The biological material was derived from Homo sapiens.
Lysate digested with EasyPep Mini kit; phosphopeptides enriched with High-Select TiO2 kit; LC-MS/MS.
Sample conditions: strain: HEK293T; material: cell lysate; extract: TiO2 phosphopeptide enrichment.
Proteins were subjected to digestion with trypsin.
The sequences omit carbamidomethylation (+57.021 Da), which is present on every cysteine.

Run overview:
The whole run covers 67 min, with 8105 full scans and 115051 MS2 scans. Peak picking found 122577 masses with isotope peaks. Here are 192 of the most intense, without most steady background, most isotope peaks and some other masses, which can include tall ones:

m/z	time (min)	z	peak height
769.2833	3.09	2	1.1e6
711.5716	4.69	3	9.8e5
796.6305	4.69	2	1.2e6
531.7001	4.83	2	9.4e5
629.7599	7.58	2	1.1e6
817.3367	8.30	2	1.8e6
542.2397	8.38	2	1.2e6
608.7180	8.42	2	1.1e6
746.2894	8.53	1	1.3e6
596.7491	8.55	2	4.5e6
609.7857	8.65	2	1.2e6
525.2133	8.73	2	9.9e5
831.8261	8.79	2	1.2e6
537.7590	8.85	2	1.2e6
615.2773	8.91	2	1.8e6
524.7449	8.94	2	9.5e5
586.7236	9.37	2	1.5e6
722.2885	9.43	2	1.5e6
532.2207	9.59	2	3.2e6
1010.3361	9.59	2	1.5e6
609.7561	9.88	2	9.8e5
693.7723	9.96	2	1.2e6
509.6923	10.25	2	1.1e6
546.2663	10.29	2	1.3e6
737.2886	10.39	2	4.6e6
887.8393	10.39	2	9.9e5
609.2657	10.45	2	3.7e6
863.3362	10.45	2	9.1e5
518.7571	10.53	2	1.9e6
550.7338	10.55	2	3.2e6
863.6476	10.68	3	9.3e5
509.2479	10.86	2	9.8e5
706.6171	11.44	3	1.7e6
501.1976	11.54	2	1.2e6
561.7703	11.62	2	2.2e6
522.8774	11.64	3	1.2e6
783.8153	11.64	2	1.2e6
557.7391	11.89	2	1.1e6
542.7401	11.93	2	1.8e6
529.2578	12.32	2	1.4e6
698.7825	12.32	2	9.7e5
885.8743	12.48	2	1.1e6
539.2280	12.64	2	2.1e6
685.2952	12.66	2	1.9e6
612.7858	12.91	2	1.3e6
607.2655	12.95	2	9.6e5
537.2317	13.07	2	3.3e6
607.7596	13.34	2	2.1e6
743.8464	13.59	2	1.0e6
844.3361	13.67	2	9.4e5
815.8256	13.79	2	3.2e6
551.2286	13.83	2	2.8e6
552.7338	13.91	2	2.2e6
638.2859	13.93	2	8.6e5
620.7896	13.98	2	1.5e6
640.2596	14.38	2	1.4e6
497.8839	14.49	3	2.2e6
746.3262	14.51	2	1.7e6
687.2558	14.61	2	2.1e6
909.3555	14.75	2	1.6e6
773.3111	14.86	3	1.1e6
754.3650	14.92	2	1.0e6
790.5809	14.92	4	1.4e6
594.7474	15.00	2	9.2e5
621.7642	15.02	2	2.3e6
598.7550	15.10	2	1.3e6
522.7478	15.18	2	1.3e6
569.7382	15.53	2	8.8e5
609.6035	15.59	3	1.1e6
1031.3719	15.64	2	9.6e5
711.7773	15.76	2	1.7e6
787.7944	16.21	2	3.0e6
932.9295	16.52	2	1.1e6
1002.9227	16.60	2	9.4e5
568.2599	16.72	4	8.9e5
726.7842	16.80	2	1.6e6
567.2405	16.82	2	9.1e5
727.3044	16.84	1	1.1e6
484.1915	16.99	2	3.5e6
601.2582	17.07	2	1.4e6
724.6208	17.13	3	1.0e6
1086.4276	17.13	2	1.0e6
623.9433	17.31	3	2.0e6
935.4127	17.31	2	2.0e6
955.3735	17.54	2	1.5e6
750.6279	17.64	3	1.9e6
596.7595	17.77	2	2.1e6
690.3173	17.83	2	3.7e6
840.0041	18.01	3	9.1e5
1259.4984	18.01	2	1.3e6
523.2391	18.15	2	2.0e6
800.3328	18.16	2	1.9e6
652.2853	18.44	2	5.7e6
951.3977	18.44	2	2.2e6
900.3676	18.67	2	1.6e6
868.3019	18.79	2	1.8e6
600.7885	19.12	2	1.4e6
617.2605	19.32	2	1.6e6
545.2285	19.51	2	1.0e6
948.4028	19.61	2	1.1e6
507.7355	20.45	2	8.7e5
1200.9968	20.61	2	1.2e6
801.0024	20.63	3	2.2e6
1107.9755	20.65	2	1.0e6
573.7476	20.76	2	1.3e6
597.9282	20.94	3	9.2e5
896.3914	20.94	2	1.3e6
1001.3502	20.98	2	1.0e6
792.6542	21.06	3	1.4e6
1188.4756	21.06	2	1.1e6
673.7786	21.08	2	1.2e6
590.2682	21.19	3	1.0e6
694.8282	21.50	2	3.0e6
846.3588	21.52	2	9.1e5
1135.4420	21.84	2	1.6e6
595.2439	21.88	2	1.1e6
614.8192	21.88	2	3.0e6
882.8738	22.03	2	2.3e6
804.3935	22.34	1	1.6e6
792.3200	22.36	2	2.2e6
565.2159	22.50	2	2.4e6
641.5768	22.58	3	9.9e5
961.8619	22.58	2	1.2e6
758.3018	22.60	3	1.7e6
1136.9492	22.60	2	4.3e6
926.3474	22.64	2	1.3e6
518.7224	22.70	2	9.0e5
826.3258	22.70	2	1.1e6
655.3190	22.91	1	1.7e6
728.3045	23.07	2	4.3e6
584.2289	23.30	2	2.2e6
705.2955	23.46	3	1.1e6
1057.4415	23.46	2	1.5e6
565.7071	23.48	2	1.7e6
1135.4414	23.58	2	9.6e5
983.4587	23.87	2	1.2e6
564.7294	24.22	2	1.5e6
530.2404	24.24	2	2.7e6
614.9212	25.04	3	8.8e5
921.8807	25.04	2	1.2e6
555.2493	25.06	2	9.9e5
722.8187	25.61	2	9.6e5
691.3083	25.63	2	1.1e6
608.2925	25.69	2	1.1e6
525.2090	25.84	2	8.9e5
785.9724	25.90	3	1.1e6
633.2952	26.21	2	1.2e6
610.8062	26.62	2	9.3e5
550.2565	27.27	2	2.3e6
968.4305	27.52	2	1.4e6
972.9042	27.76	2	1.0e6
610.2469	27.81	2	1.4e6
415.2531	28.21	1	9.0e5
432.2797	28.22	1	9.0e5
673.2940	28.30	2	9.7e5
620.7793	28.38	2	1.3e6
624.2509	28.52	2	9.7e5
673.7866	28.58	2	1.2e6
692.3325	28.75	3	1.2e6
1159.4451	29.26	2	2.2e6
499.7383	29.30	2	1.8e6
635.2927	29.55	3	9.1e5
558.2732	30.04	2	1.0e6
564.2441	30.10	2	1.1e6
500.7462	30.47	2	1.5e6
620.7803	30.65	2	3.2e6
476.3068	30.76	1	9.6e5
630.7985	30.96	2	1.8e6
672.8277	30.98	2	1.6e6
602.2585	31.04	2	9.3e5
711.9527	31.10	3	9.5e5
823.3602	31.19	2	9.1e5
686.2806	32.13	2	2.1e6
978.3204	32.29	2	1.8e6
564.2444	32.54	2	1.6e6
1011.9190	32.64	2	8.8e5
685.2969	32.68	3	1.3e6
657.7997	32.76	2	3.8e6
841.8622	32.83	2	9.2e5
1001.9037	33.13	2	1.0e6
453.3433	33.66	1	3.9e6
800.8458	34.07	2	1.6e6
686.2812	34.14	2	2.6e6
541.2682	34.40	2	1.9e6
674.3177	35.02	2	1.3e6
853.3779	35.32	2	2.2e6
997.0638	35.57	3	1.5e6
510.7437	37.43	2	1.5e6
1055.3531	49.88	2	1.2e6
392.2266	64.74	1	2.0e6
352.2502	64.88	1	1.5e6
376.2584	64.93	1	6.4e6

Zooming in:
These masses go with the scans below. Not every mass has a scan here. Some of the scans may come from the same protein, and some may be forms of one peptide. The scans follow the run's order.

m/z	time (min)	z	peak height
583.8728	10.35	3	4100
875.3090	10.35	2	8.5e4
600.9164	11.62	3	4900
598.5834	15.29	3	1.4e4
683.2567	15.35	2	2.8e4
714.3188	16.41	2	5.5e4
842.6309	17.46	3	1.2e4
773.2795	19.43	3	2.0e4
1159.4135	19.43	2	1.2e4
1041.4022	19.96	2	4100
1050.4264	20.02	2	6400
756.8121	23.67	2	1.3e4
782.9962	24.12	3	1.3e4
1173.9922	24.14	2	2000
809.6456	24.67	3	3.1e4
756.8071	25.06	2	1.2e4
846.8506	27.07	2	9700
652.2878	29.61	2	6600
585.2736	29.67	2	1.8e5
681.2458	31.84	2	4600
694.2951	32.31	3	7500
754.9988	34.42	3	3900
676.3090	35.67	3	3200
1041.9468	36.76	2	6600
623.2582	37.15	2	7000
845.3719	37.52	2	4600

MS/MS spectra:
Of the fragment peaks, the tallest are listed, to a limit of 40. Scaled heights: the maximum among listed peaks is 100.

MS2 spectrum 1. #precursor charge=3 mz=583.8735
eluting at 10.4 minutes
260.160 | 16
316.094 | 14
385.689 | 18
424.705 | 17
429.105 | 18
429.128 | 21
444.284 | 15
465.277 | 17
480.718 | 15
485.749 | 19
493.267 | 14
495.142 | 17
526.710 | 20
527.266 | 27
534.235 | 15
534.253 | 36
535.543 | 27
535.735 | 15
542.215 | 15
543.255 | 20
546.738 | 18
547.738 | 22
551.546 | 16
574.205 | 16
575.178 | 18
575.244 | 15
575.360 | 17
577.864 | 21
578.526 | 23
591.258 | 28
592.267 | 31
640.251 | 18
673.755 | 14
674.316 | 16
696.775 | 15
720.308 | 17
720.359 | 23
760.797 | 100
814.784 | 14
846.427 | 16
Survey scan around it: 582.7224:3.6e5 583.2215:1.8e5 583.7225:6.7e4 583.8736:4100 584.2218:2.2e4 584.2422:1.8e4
Interpretation: MDS[Phospho]DEDEKEGEEEK (0.99)
Protein: Protein IWS1 homolog (IWS1, Q96ST2)
Ion assignments: 760.797 y13-H3PO4++, 591.258 y5, 577.864 parent-H2O+++, 546.738 y9++, 424.705 y7++, 720.308 y6, 534.235 y4, 480.718 y8-NH3++, 316.094 b3-H3PO4

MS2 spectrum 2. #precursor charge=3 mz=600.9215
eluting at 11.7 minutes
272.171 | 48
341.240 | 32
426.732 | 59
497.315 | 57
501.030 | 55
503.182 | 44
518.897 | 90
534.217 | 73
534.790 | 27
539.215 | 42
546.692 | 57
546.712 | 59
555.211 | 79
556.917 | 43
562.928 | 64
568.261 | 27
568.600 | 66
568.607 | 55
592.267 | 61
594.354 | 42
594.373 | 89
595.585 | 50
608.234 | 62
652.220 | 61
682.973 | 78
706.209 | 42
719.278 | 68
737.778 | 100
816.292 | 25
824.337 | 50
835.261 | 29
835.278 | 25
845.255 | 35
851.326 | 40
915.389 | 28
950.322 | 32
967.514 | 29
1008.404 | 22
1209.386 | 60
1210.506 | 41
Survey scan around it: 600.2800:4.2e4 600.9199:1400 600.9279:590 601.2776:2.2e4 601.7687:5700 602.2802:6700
Interpretation: HQASDS[Phospho]ENEEPPKPR (0.80) / HQAS[Phospho]DSENEEPPKPR (0.20)
Protein: Protein IWS1 homolog (IWS1, Q96ST2)
Ion assignments, assuming the first: 594.373 y5, 555.211 b10-H3PO4++, 608.234 b6-H3PO4, 426.732 y7++, 497.315 y4, 272.171 y2, 539.215 b5, 706.209 b6, 851.326 b8-H3PO4, 835.261 b7, 568.261 parent-H3PO4+++

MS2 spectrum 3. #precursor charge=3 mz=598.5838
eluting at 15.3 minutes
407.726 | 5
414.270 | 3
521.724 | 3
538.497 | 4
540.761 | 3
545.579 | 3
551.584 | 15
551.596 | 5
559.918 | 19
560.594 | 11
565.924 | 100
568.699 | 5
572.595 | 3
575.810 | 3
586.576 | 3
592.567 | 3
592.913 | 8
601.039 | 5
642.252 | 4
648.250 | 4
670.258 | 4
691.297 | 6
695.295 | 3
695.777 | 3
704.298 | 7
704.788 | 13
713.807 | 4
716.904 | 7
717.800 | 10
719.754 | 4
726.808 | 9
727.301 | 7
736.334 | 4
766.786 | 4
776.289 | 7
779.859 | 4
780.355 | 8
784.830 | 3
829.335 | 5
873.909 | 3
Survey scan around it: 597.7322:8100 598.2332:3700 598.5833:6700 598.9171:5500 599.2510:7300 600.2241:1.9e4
Interpretation: HSENETS[Phospho]DREDGLPK (0.50) / HSENET[Phospho]SDREDGLPK (0.25) / HS[Phospho]ENETSDREDGLPK (0.25)
Protein: Protein IWS1 homolog (IWS1, Q96ST2)
Ion assignments, assuming the first: 565.924 parent-H3PO4+++, 726.808 b13-H3PO4++, 592.913 parent-NH3+++, 407.726 y7++, 568.699 b9++, 670.258 b12-H3PO4++, 779.859 y14-H3PO4++, 736.334 y13-H3PO4++, 766.786 b13-H2O++, 414.270 y4

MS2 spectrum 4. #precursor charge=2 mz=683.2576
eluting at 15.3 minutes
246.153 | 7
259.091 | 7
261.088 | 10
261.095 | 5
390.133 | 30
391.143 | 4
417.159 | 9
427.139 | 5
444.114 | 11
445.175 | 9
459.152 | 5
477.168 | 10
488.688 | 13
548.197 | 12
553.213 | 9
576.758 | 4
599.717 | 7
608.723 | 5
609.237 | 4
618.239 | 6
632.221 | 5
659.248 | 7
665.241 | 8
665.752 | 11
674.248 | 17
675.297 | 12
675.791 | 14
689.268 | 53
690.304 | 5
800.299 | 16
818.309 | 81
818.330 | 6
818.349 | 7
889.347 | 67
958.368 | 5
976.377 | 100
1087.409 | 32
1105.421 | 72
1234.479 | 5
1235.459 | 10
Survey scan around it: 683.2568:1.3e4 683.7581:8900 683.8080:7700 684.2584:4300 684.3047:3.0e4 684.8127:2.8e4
Interpretation: MEESAEY[Phospho]EAAR (0.99)
Protein: Transcriptional adapter 2-beta (TADA2B, Q86TJ2)
Ion assignments: 976.377 y8, 818.309 y6, 1105.421 y9, 889.347 y7, 689.268 y5, 1087.409 y9-H2O, 390.133 b3, 674.248 parent-H2O++, 800.299 y6-H2O, 488.688 y8++, 548.197 b5, 444.114 AEY[Phospho] internal, 261.088 b2, 477.168 b4, 553.213 y9++, 445.175 y7++, 417.159 EESA internal, 259.091 EE internal, 246.153 y2, 459.152 b4-H2O, 958.368 y8-H2O, 608.723 y10-H2O++, 1234.479 y10

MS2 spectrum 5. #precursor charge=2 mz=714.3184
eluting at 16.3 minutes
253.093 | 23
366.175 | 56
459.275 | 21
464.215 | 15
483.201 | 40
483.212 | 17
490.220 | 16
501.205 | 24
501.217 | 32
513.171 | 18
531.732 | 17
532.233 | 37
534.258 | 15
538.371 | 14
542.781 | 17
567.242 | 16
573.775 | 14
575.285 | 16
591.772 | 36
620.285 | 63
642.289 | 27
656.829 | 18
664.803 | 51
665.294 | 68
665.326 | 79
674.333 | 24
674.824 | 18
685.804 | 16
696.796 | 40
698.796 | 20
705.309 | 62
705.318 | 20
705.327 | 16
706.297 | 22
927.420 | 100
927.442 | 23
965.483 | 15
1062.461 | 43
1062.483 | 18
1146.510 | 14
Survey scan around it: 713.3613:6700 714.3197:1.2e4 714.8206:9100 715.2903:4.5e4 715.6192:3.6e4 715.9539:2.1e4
Interpretation: DHLPPPSSAS[Phospho]PSR (0.45) / DHLPPPSS[Phospho]ASPSR (0.20) / DHLPPPSSASPS[Phospho]R (0.15) / DHLPPPS[Phospho]SASPSR (0.15)
Protein: UV-stimulated scaffold protein A (UVSSA, Q2YD98)
Ion assignments, assuming the first: 665.326 parent-H3PO4++, 366.175 b3, 1062.461 y10, 253.093 b2, 705.318 parent-H2O++, 483.212 y9++, 531.732 y10++

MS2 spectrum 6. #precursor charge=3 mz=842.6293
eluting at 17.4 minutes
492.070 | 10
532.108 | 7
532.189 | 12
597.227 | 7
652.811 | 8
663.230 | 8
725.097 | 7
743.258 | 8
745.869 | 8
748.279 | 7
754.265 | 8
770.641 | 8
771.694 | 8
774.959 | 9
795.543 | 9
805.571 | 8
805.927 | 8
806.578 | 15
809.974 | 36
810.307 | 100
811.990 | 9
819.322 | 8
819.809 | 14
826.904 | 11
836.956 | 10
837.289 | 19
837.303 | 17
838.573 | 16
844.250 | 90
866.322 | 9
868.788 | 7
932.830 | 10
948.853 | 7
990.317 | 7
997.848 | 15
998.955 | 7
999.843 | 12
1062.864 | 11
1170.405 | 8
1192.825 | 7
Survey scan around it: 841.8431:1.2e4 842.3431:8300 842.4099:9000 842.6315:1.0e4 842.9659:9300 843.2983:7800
Interpretation: GEDTEMQNDS[Phospho]FHSDS[Phospho]HMDRK (0.35) / GEDTEMQNDSFHS[Phospho]DS[Phospho]HMDRK (0.35) / GEDTEMQNDS[Phospho]FHS[Phospho]DSHMDRK (0.20)
Protein: Protein IWS1 homolog (IWS1, Q96ST2)
Ion assignments, assuming the first: 810.307 parent-H3PO4+++ isotope, 809.974 parent-H3PO4+++, 837.289 b14++, 997.848 y15++, 532.189 b5, 836.956 parent-NH3+++, 1170.405 y18++, 663.230 b6, 819.322 y13-H3PO4++, 948.853 y15-H3PO4++

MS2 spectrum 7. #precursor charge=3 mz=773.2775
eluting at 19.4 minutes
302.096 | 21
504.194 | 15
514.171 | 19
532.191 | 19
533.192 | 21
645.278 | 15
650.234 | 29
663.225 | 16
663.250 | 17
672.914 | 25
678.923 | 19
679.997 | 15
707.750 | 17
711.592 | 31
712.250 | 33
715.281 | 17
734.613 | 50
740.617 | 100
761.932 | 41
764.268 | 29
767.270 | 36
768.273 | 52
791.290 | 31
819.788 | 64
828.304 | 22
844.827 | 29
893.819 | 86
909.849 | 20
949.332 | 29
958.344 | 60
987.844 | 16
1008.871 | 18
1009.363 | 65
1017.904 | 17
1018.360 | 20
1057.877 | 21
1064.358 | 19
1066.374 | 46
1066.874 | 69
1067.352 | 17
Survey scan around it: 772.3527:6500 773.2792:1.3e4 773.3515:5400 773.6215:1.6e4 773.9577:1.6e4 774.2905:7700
Interpretation: GEDTEMQNDSFHS[Phospho]DSHMDR (0.85) / GEDTEMQNDS[Phospho]FHSDSHMDR (0.05)
Protein: Protein IWS1 homolog (IWS1, Q96ST2)
Ion assignments, assuming the first: 740.617 parent-H3PO4+++, 893.819 y14++, 1066.874 y17++ isotope, 819.788 y13-NH3++, 958.344 y15++, 1066.374 y17++, 767.270 parent-H2O+++, 791.290 b7, 949.332 b16++, 844.827 y14-H3PO4++, 764.268 y12++, 672.914 y16+++, 828.304 y13++, 1057.877 y17-NH3++, 302.096 b3, 1064.358 y8, 514.171 b5-H2O, 532.191 b5, 1008.871 y16++, 715.281 y12-H3PO4++, 663.225 b6, 504.194 a5, 645.278 y5

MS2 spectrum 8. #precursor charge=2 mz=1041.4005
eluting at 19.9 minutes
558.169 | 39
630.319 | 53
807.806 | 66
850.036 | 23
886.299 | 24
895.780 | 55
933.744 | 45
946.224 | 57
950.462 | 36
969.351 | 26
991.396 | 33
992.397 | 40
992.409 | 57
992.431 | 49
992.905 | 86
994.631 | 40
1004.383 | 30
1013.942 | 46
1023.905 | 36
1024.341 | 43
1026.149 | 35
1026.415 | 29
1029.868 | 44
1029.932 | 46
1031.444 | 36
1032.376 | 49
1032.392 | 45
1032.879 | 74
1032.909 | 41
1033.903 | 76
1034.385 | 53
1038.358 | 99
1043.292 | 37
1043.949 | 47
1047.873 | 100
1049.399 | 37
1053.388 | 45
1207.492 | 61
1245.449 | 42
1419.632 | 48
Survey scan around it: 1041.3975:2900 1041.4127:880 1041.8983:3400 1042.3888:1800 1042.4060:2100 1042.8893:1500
Interpretation: S[Phospho]HSPSSPDPDTPS[Phospho]PVGDSR (0.35) / S[Phospho]HSPSSPDPDT[Phospho]PSPVGDSR (0.05) / SHS[Phospho]PSSPDPDTPS[Phospho]PVGDSR (0.05)
Protein: Stromal interaction molecule 1 (STIM1, Q13586), if the peptide is right
Ion assignments, assuming the first: 992.905 parent-H3PO4++ isotope, 1032.879 parent-NH3++, 1207.492 y11, 992.409 parent-H3PO4++, 630.319 y6, 1032.392 parent-H2O++, 558.169 b5-H2O

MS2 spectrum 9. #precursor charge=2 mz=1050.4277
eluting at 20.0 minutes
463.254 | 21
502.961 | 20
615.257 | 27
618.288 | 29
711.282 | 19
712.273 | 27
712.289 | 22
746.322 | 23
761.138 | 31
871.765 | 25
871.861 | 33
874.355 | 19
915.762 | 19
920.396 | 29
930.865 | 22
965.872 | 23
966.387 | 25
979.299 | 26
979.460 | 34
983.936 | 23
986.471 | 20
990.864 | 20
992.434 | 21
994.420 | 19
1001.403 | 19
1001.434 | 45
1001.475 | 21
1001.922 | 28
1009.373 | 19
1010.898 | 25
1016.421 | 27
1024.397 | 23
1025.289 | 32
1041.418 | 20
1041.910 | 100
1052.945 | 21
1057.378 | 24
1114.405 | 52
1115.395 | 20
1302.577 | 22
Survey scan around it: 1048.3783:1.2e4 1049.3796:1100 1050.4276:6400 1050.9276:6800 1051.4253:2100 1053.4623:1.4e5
Interpretation: AVAEEDNGSIGEETDSS[Phospho]PGR (0.30) / AVAEEDNGSIGEET[Phospho]DSSPGR (0.20) / AVAEEDNGSIGEETDS[Phospho]SPGR (0.10)
Protein: Stromal interaction molecule 1 (STIM1, Q13586), if the peptide is right
Ion assignments, assuming the first: 1041.910 parent-NH3++, 1114.405 y10, 1001.434 parent-H3PO4++, 615.257 b6, 712.273 b7-NH3, 1016.421 y10-H3PO4, 1057.378 y9, 1041.418 parent-H2O++, 711.282 b7-H2O

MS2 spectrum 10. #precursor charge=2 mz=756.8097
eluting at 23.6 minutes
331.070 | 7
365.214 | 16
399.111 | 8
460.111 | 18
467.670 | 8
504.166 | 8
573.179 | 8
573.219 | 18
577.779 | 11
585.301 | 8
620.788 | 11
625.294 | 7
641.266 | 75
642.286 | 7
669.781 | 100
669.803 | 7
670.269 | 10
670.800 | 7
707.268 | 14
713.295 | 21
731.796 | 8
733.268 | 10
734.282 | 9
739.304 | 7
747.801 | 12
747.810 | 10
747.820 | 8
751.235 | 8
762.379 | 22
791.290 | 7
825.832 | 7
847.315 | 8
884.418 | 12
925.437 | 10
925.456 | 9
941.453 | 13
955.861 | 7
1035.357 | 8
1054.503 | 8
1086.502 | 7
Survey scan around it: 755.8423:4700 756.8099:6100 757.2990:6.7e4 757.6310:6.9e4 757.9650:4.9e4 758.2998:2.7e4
Interpretation: DY[Phospho]TQYYDHISK (0.90)
Protein: Translation initiation factor eIF2 assembly protein (CDC123, O75794)
Ion assignments: 762.379 y6, 460.111 b3, 747.801 parent-H2O++, 577.779 y9++, 925.437 y7, 751.235 b5, 331.070 a2

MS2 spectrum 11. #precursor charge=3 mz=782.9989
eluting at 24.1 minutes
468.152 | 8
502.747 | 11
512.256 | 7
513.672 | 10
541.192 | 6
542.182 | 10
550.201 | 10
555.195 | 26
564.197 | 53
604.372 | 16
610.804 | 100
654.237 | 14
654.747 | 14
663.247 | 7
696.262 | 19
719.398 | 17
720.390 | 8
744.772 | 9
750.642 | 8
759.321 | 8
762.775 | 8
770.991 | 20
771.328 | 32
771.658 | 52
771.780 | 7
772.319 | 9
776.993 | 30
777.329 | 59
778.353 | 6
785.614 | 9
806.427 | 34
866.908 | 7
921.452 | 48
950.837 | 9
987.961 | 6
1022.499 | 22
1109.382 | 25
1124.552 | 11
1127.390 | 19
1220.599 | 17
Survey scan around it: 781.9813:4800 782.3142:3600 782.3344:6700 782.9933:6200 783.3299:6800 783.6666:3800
Interpretation: EY[Phospho]IEHCNTPTTDSDSSIAVK (0.90)
Protein: Protein kintoun (DNAAF2, Q9NVR5)
Ion assignments: 610.804 y12++, 777.329 parent-NH3+++, 564.197 b8++, 921.452 y9, 806.427 y8, 776.993 parent-H2O+++, 555.195 b8-H2O++, 1109.382 b8-H2O, 1022.499 y10, 1127.390 b8, 719.398 y7, 1220.599 y12, 604.372 y6, 654.237 b10-H2O++, 502.747 y10-H2O++, 513.672 b7++, 950.837 b16-NH3++, 762.775 b12-NH3++, 468.152 b3-H2O, 866.908 y16++, 663.247 b10++, 987.961 y18++

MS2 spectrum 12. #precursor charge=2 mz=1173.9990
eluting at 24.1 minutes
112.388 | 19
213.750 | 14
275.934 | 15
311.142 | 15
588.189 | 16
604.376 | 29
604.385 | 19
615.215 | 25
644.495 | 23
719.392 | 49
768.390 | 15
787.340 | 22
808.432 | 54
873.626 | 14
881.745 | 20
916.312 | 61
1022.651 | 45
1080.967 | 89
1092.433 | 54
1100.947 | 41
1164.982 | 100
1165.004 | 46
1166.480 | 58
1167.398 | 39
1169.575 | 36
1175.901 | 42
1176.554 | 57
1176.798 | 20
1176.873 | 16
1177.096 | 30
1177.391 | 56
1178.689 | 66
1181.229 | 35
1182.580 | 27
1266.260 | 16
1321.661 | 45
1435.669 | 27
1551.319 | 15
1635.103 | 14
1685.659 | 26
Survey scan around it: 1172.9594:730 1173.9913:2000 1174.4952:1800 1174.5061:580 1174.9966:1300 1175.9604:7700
Interpretation: EY[Phospho]IEHCNTPTTDSDSSIAVK (0.85)
Protein: Protein kintoun (DNAAF2, Q9NVR5)
Ion assignments: 1164.982 parent-H2O++, 1092.433 b19-NH3++, 719.392 y7, 1321.661 y13, 1100.947 b19++, 604.376 y6, 1435.669 y14, 615.215 b4

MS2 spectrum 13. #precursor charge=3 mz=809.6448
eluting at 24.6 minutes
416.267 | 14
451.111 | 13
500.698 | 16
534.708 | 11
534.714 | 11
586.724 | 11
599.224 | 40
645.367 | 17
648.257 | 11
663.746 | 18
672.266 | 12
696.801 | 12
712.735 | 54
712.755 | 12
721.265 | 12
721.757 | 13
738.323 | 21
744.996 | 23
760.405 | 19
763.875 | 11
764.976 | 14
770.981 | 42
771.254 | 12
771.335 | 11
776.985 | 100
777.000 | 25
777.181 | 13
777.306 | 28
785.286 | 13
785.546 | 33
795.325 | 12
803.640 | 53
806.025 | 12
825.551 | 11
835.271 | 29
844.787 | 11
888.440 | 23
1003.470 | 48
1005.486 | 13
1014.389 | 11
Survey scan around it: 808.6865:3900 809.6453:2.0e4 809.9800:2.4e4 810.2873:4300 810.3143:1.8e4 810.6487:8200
Interpretation: RKTSS[Phospho]DDES[Phospho]EEDEDDLLQR (0.20) / RKTS[Phospho]SDDES[Phospho]EEDEDDLLQR (0.20) / RKTS[Phospho]S[Phospho]DDESEEDEDDLLQR (0.20) / RKT[Phospho]S[Phospho]SDDESEEDEDDLLQR (0.10)
Protein: U3 small nucleolar RNA-associated protein 18 homolog (UTP18, Q9Y5J1), if the peptide is right
Ion assignments, assuming the first: 776.985 parent-H3PO4+++, 712.735 b11++, 803.640 parent-H2O+++, 1003.470 y8, 599.224 b10-H3PO4++, 888.440 y7, 663.746 b11-H3PO4++, 416.267 y3, 721.265 b12-H3PO4++, 534.708 b9-H3PO4++

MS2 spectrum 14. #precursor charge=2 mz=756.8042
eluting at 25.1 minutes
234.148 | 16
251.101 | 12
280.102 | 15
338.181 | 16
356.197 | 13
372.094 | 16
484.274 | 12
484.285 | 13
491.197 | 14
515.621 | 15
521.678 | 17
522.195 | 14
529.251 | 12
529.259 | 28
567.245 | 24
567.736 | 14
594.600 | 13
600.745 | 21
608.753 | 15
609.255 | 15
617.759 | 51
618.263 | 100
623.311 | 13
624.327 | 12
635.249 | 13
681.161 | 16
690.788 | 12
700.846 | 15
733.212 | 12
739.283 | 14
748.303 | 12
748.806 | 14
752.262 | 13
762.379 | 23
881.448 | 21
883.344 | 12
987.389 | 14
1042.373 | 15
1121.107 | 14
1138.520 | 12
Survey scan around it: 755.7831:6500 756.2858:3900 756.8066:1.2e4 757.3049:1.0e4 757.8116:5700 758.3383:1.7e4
Interpretation: DYTQY[Phospho]YDHISK (0.85) / DYT[Phospho]QYYDHISK (0.05)
Protein: Translation initiation factor eIF2 assembly protein (CDC123, O75794)
Ion assignments, assuming the first: 617.759 y9++, 567.245 y8++, 762.379 y6, 234.148 y2, 338.181 HIS internal, 609.255 y9-NH3++, 608.753 y9-H2O++, 987.389 y7-H2O, 748.806 parent-NH3++ isotope, 484.285 y4, 690.788 y10-NH3++, 733.212 b5-H2O, 251.101 a2, 748.303 parent-NH3++

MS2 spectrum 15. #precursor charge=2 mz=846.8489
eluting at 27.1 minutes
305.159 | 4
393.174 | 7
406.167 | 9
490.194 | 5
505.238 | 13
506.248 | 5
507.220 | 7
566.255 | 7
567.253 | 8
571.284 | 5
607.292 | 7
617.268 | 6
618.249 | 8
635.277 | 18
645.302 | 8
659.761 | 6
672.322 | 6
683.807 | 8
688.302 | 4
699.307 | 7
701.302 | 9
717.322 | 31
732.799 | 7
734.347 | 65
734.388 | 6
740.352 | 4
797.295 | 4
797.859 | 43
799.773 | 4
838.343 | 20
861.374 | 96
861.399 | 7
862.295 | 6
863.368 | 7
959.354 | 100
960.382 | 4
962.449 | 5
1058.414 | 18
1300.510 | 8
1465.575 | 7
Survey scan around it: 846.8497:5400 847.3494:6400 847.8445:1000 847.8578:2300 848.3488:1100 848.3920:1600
Interpretation: TQYNQVPS[Phospho]EDFER (0.99)
Protein: Coxsackievirus and adenovirus receptor (CXADR, P78310)
Ion assignments: 959.354 y7, 861.374 y7-H3PO4, 734.347 b6, 797.859 parent-H3PO4++, 717.322 b6-NH3, 838.343 parent-NH3++, 635.277 b5, 1058.414 y8, 505.238 YNQV internal, 618.249 b5-NH3, 1300.510 y10, 393.174 b3, 566.255 y4, 507.220 b4, 862.295 y6, 617.268 b5-H2O, 490.194 b4-NH3

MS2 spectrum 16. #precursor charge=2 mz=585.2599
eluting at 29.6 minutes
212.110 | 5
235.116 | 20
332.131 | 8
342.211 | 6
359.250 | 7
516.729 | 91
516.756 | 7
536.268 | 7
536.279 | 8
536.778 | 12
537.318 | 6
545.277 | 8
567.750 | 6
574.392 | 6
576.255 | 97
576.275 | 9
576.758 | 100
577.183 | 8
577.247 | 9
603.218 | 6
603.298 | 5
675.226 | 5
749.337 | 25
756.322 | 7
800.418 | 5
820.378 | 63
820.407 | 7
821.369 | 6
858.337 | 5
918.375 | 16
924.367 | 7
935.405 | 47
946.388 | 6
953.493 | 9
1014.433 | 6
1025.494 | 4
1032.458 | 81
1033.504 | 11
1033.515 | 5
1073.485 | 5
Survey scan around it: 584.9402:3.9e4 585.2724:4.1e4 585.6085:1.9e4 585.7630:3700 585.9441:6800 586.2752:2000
Interpretation: HPDAFY[Phospho]LAR (0.99)
Protein: Microspherule protein 1 (MCRS1, Q96EZ8)
Ion assignments: 576.758 parent-H2O++ isotope, 576.255 parent-H2O++, 516.729 y8++, 1032.458 y8, 820.378 y6, 935.405 y7, 749.337 y5, 235.116 b2, 918.375 y7-NH3, 536.268 parent-H3PO4++, 924.367 b7, 342.211 y3-NH3

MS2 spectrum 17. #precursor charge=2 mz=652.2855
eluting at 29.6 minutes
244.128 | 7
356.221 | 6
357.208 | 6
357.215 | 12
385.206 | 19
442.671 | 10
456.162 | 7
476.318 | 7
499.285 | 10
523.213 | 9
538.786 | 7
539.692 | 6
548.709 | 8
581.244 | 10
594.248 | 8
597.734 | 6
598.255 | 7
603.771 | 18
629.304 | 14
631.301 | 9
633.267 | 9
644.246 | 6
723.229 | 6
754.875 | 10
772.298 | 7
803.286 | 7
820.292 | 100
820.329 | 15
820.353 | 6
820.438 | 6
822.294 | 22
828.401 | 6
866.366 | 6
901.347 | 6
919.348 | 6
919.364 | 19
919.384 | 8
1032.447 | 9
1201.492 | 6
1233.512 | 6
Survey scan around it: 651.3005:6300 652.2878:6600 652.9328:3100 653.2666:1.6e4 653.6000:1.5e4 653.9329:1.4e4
Interpretation: AAEIVPSDMY[Phospho]K (0.98)
Protein: DNA ligase 4 (LIG4, P49917)
Ion assignments: 820.292 y6, 919.364 y7, 385.206 b4, 357.215 a4, 581.244 y9++, 1032.447 y8, 244.128 a3, 723.229 y5, 901.347 y7-H2O

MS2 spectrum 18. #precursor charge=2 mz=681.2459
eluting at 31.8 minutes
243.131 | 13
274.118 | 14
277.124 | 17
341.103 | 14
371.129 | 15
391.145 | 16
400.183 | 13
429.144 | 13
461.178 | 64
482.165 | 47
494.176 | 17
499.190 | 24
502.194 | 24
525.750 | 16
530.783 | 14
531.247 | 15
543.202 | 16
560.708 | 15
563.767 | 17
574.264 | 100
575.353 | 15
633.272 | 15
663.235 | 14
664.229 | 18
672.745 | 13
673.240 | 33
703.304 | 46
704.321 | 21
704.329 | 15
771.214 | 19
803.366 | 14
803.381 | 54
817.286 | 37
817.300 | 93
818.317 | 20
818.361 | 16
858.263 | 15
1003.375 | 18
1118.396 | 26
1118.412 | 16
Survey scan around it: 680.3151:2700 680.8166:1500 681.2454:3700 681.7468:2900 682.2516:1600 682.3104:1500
Interpretation: ENDWY[Phospho]LAY[Phospho]K (0.99)
Protein: DNA mismatch repair protein Msh2 (MSH2, P43246)
Ion assignments: 574.264 y4, 817.300 y5, 461.178 y3, 1118.396 y7, 502.194 y6++, 771.214 b5-NH3, 1003.375 y6, 543.202 WY[Phospho]L internal, 341.103 b3-H2O, 672.745 parent-NH3++

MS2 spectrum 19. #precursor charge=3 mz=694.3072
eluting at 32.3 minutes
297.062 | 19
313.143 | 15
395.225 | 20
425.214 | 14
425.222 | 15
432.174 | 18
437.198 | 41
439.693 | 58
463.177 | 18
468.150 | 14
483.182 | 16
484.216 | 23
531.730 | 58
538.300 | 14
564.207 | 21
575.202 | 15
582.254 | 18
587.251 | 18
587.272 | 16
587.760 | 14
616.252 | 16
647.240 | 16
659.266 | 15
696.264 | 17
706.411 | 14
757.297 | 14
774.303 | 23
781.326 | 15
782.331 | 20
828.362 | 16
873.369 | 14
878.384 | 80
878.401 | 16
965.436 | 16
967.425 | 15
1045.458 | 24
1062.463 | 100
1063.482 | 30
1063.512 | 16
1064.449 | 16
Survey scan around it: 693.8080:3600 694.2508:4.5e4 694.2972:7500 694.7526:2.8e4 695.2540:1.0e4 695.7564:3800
Interpretation: CTNSEVTVQPSPY[Phospho]LSYR (0.90)
Protein: Translation initiation factor eIF2 assembly protein (CDC123, O75794)
Ion assignments: 1062.463 y8, 878.384 y6, 439.693 y6++, 531.730 y8++, 774.303 b7-H2O, 432.174 TNSE internal, 587.251 y9-NH3++, 781.326 y5, 873.369 b8-H2O, 425.214 y3, 538.300 y4

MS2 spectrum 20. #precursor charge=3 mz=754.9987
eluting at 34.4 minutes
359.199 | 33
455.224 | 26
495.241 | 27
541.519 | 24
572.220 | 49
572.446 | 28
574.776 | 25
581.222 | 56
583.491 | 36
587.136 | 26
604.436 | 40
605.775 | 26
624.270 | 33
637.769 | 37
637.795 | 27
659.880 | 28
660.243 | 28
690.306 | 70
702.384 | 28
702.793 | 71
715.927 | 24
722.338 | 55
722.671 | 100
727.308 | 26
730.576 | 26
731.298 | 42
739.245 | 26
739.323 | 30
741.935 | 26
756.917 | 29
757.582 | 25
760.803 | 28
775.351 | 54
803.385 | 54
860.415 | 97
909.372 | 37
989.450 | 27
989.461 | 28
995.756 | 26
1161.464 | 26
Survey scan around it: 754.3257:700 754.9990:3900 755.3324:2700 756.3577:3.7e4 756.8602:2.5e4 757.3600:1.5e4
Interpretation: RISHS[Phospho]LY[Phospho]SGIEGLDESPSR (0.30) / RIS[Phospho]HSLY[Phospho]SGIEGLDESPSR (0.25) / RISHSLY[Phospho]S[Phospho]GIEGLDESPSR (0.20)
Protein: Partitioning defective 3 homolog (PARD3, Q8TEW0), if the peptide is right
Ion assignments, assuming the first: 722.671 parent-H3PO4+++ isotope, 860.415 y8, 690.306 y6, 581.222 b9++, 722.338 parent-H3PO4+++, 803.385 y7, 572.220 b9-H2O++, 637.769 b10++, 909.372 b15++, 359.199 y3, 989.450 y9, 1161.464 b9

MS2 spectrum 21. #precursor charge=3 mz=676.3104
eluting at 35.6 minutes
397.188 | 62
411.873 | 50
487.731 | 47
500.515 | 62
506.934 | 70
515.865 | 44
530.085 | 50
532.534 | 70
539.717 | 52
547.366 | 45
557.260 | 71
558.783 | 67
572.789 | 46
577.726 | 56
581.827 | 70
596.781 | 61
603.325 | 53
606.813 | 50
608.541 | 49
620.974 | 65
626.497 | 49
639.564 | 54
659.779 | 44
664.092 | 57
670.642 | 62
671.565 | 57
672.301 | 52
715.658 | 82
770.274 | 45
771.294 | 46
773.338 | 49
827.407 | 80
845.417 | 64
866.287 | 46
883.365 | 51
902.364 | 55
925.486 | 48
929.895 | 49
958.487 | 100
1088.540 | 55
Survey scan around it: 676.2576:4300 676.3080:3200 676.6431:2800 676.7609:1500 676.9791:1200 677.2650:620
Interpretation: ISHSLYSGIEGLDES[Phospho]PSR (0.80) / ISHSLYSGIEGLDESPS[Phospho]R (0.10)
Protein: Partitioning defective 3 homolog (PARD3, Q8TEW0)
Ion assignments, assuming the first: 958.487 b9, 827.407 b8-H2O, 557.260 y5-H3PO4, 845.417 b8, 670.642 parent-NH3+++, 672.301 y6-H3PO4, 883.365 y7, 572.789 b11++, 770.274 y6

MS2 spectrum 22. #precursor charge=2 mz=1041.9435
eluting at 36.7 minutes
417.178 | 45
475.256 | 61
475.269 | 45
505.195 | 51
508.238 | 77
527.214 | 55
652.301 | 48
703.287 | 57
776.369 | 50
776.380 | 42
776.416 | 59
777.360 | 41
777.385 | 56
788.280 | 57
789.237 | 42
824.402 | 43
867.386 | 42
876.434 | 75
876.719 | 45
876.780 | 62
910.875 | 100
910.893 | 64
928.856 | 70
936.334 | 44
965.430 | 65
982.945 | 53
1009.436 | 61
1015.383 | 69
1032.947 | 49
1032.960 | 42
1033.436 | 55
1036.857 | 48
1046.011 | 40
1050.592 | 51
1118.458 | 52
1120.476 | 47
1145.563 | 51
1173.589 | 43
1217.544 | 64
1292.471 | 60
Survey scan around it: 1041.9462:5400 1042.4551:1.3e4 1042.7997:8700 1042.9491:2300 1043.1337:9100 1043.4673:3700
Interpretation: VYASSGDGEVY[Phospho]VWDVNSR (0.90)
Protein: U3 small nucleolar RNA-associated protein 18 homolog (UTP18, Q9Y5J1)
Ion assignments: 910.875 y16++, 508.238 b5, 965.430 b10, 1217.544 y9, 475.256 y4, 1033.436 parent-NH3++, 1118.458 y8, 776.369 y6, 1032.947 parent-H2O++

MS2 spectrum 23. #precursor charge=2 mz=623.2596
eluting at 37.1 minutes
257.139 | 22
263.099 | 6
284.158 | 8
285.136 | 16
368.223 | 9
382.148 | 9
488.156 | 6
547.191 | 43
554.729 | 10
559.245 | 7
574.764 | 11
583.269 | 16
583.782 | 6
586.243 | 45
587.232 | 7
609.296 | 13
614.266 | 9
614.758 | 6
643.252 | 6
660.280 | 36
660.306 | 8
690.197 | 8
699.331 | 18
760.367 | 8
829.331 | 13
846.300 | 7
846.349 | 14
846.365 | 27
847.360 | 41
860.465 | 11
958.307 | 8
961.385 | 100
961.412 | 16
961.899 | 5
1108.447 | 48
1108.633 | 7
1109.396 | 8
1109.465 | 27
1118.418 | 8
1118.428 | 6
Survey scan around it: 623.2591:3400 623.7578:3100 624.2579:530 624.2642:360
Interpretation: HFDWLY[Phospho]ER (0.99)
Protein: Sorting nexin-9 (SNX9, Q9Y5X1)
Ion assignments: 961.385 y6, 1108.447 y7, 586.243 b4, 547.191 y3, 660.280 y4, 257.139 a2, 699.331 b5, 285.136 b2, 846.349 y5, 829.331 y5-NH3, 554.729 y7++, 382.148 b3-H2O, 643.252 y4-NH3

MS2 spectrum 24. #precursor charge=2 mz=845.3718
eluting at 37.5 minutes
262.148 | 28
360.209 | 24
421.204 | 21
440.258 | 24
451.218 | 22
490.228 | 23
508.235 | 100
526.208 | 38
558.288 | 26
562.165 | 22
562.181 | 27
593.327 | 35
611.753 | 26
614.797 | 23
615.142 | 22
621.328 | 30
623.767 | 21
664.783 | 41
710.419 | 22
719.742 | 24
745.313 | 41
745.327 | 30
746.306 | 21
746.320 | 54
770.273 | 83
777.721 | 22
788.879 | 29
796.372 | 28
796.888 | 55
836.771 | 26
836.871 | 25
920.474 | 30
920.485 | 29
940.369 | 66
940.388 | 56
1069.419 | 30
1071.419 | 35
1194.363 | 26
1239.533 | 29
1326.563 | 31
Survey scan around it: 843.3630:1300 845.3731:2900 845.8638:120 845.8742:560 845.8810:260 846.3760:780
Interpretation: SLYSGIEGLDES[Phospho]PSR (0.55) / SLYSGIEGLDESPS[Phospho]R (0.45)
Protein: Partitioning defective 3 homolog (PARD3, Q8TEW0)
Ion assignments, assuming the first: 508.235 b5, 770.273 y6, 940.369 y8, 745.313 y13++, 526.208 y4, 593.327 a6, 1326.563 y12, 1069.419 y9, 920.474 b9, 621.328 b6, 1239.533 y11, 796.372 parent-H3PO4++, 262.148 y2, 611.753 y11-NH3++, 836.871 parent-NH3++, 490.228 b5-H2O, 614.797 y12-H3PO4++, 451.218 b4

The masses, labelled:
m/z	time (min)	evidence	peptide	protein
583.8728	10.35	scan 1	MDS[Phospho]DEDEKEGEEEK	IWS1
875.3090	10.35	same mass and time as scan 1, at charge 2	MDS[Phospho]DEDEKEGEEEK	IWS1
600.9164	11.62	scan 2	HQASDS[Phospho]ENEEPPKPR (site uncertain)	IWS1
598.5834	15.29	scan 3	HSENETS[Phospho]DREDGLPK (site uncertain)	IWS1
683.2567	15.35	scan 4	MEESAEY[Phospho]EAAR	TADA2B
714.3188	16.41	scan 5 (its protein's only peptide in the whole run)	DHLPPPSSAS[Phospho]PSR (site uncertain)	UVSSA (rests on one peptide)
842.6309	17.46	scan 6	GEDTEMQNDS[Phospho]FHSDS[Phospho]HMDRK (site uncertain)	IWS1
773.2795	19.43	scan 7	GEDTEMQNDSFHS[Phospho]DSHMDR (site uncertain)	IWS1
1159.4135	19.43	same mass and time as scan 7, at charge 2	GEDTEMQNDSFHS[Phospho]DSHMDR (site uncertain)	IWS1
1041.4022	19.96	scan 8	S[Phospho]HSPSSPDPDTPS[Phospho]PVGDSR (only a guess)	STIM1, if the peptide is right
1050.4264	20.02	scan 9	AVAEEDNGSIGEETDSS[Phospho]PGR (only a guess)	STIM1, if the peptide is right
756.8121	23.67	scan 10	DY[Phospho]TQYYDHISK	CDC123
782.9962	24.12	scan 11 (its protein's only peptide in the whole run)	EY[Phospho]IEHCNTPTTDSDSSIAVK	DNAAF2 (rests on one peptide)
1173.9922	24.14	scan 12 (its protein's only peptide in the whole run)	EY[Phospho]IEHCNTPTTDSDSSIAVK	DNAAF2 (rests on one peptide)
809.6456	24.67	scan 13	RKTSS[Phospho]DDES[Phospho]EEDEDDLLQR (only a guess)	UTP18, if the peptide is right
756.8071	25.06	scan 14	DYTQY[Phospho]YDHISK (site uncertain)	CDC123
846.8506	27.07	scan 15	TQYNQVPS[Phospho]EDFER	CXADR
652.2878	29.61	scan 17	AAEIVPSDMY[Phospho]K	LIG4
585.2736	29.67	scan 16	HPDAFY[Phospho]LAR	MCRS1
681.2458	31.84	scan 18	ENDWY[Phospho]LAY[Phospho]K	MSH2
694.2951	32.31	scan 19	CTNSEVTVQPSPY[Phospho]LSYR	CDC123
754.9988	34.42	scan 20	RISHS[Phospho]LY[Phospho]SGIEGLDESPSR (only a guess)	PARD3, if the peptide is right
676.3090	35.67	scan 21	ISHSLYSGIEGLDES[Phospho]PSR (site uncertain)	PARD3
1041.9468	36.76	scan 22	VYASSGDGEVY[Phospho]VWDVNSR	UTP18
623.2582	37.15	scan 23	HFDWLY[Phospho]ER	SNX9
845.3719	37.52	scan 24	SLYSGIEGLDES[Phospho]PSR (site uncertain)	PARD3

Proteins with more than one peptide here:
- Scans 1, 2, 3, 6 and 7: 5 peptides of Protein IWS1 homolog (IWS1, Q96ST2). These scans cover residues 48-62, 193-207, 339-358 and 375-388 of its 819 residues.
- Scans 10, 14 and 19: 2 peptides of Translation initiation factor eIF2 assembly protein (CDC123, O75794). These scans cover residues 194-204 and 289-305 of its 336 residues.
- Scans 21 and 24: 2 peptides of Partitioning defective 3 homolog (PARD3, Q8TEW0). These scans cover residues 714-731 of its 1356 residues. Scan 20 may belong here too.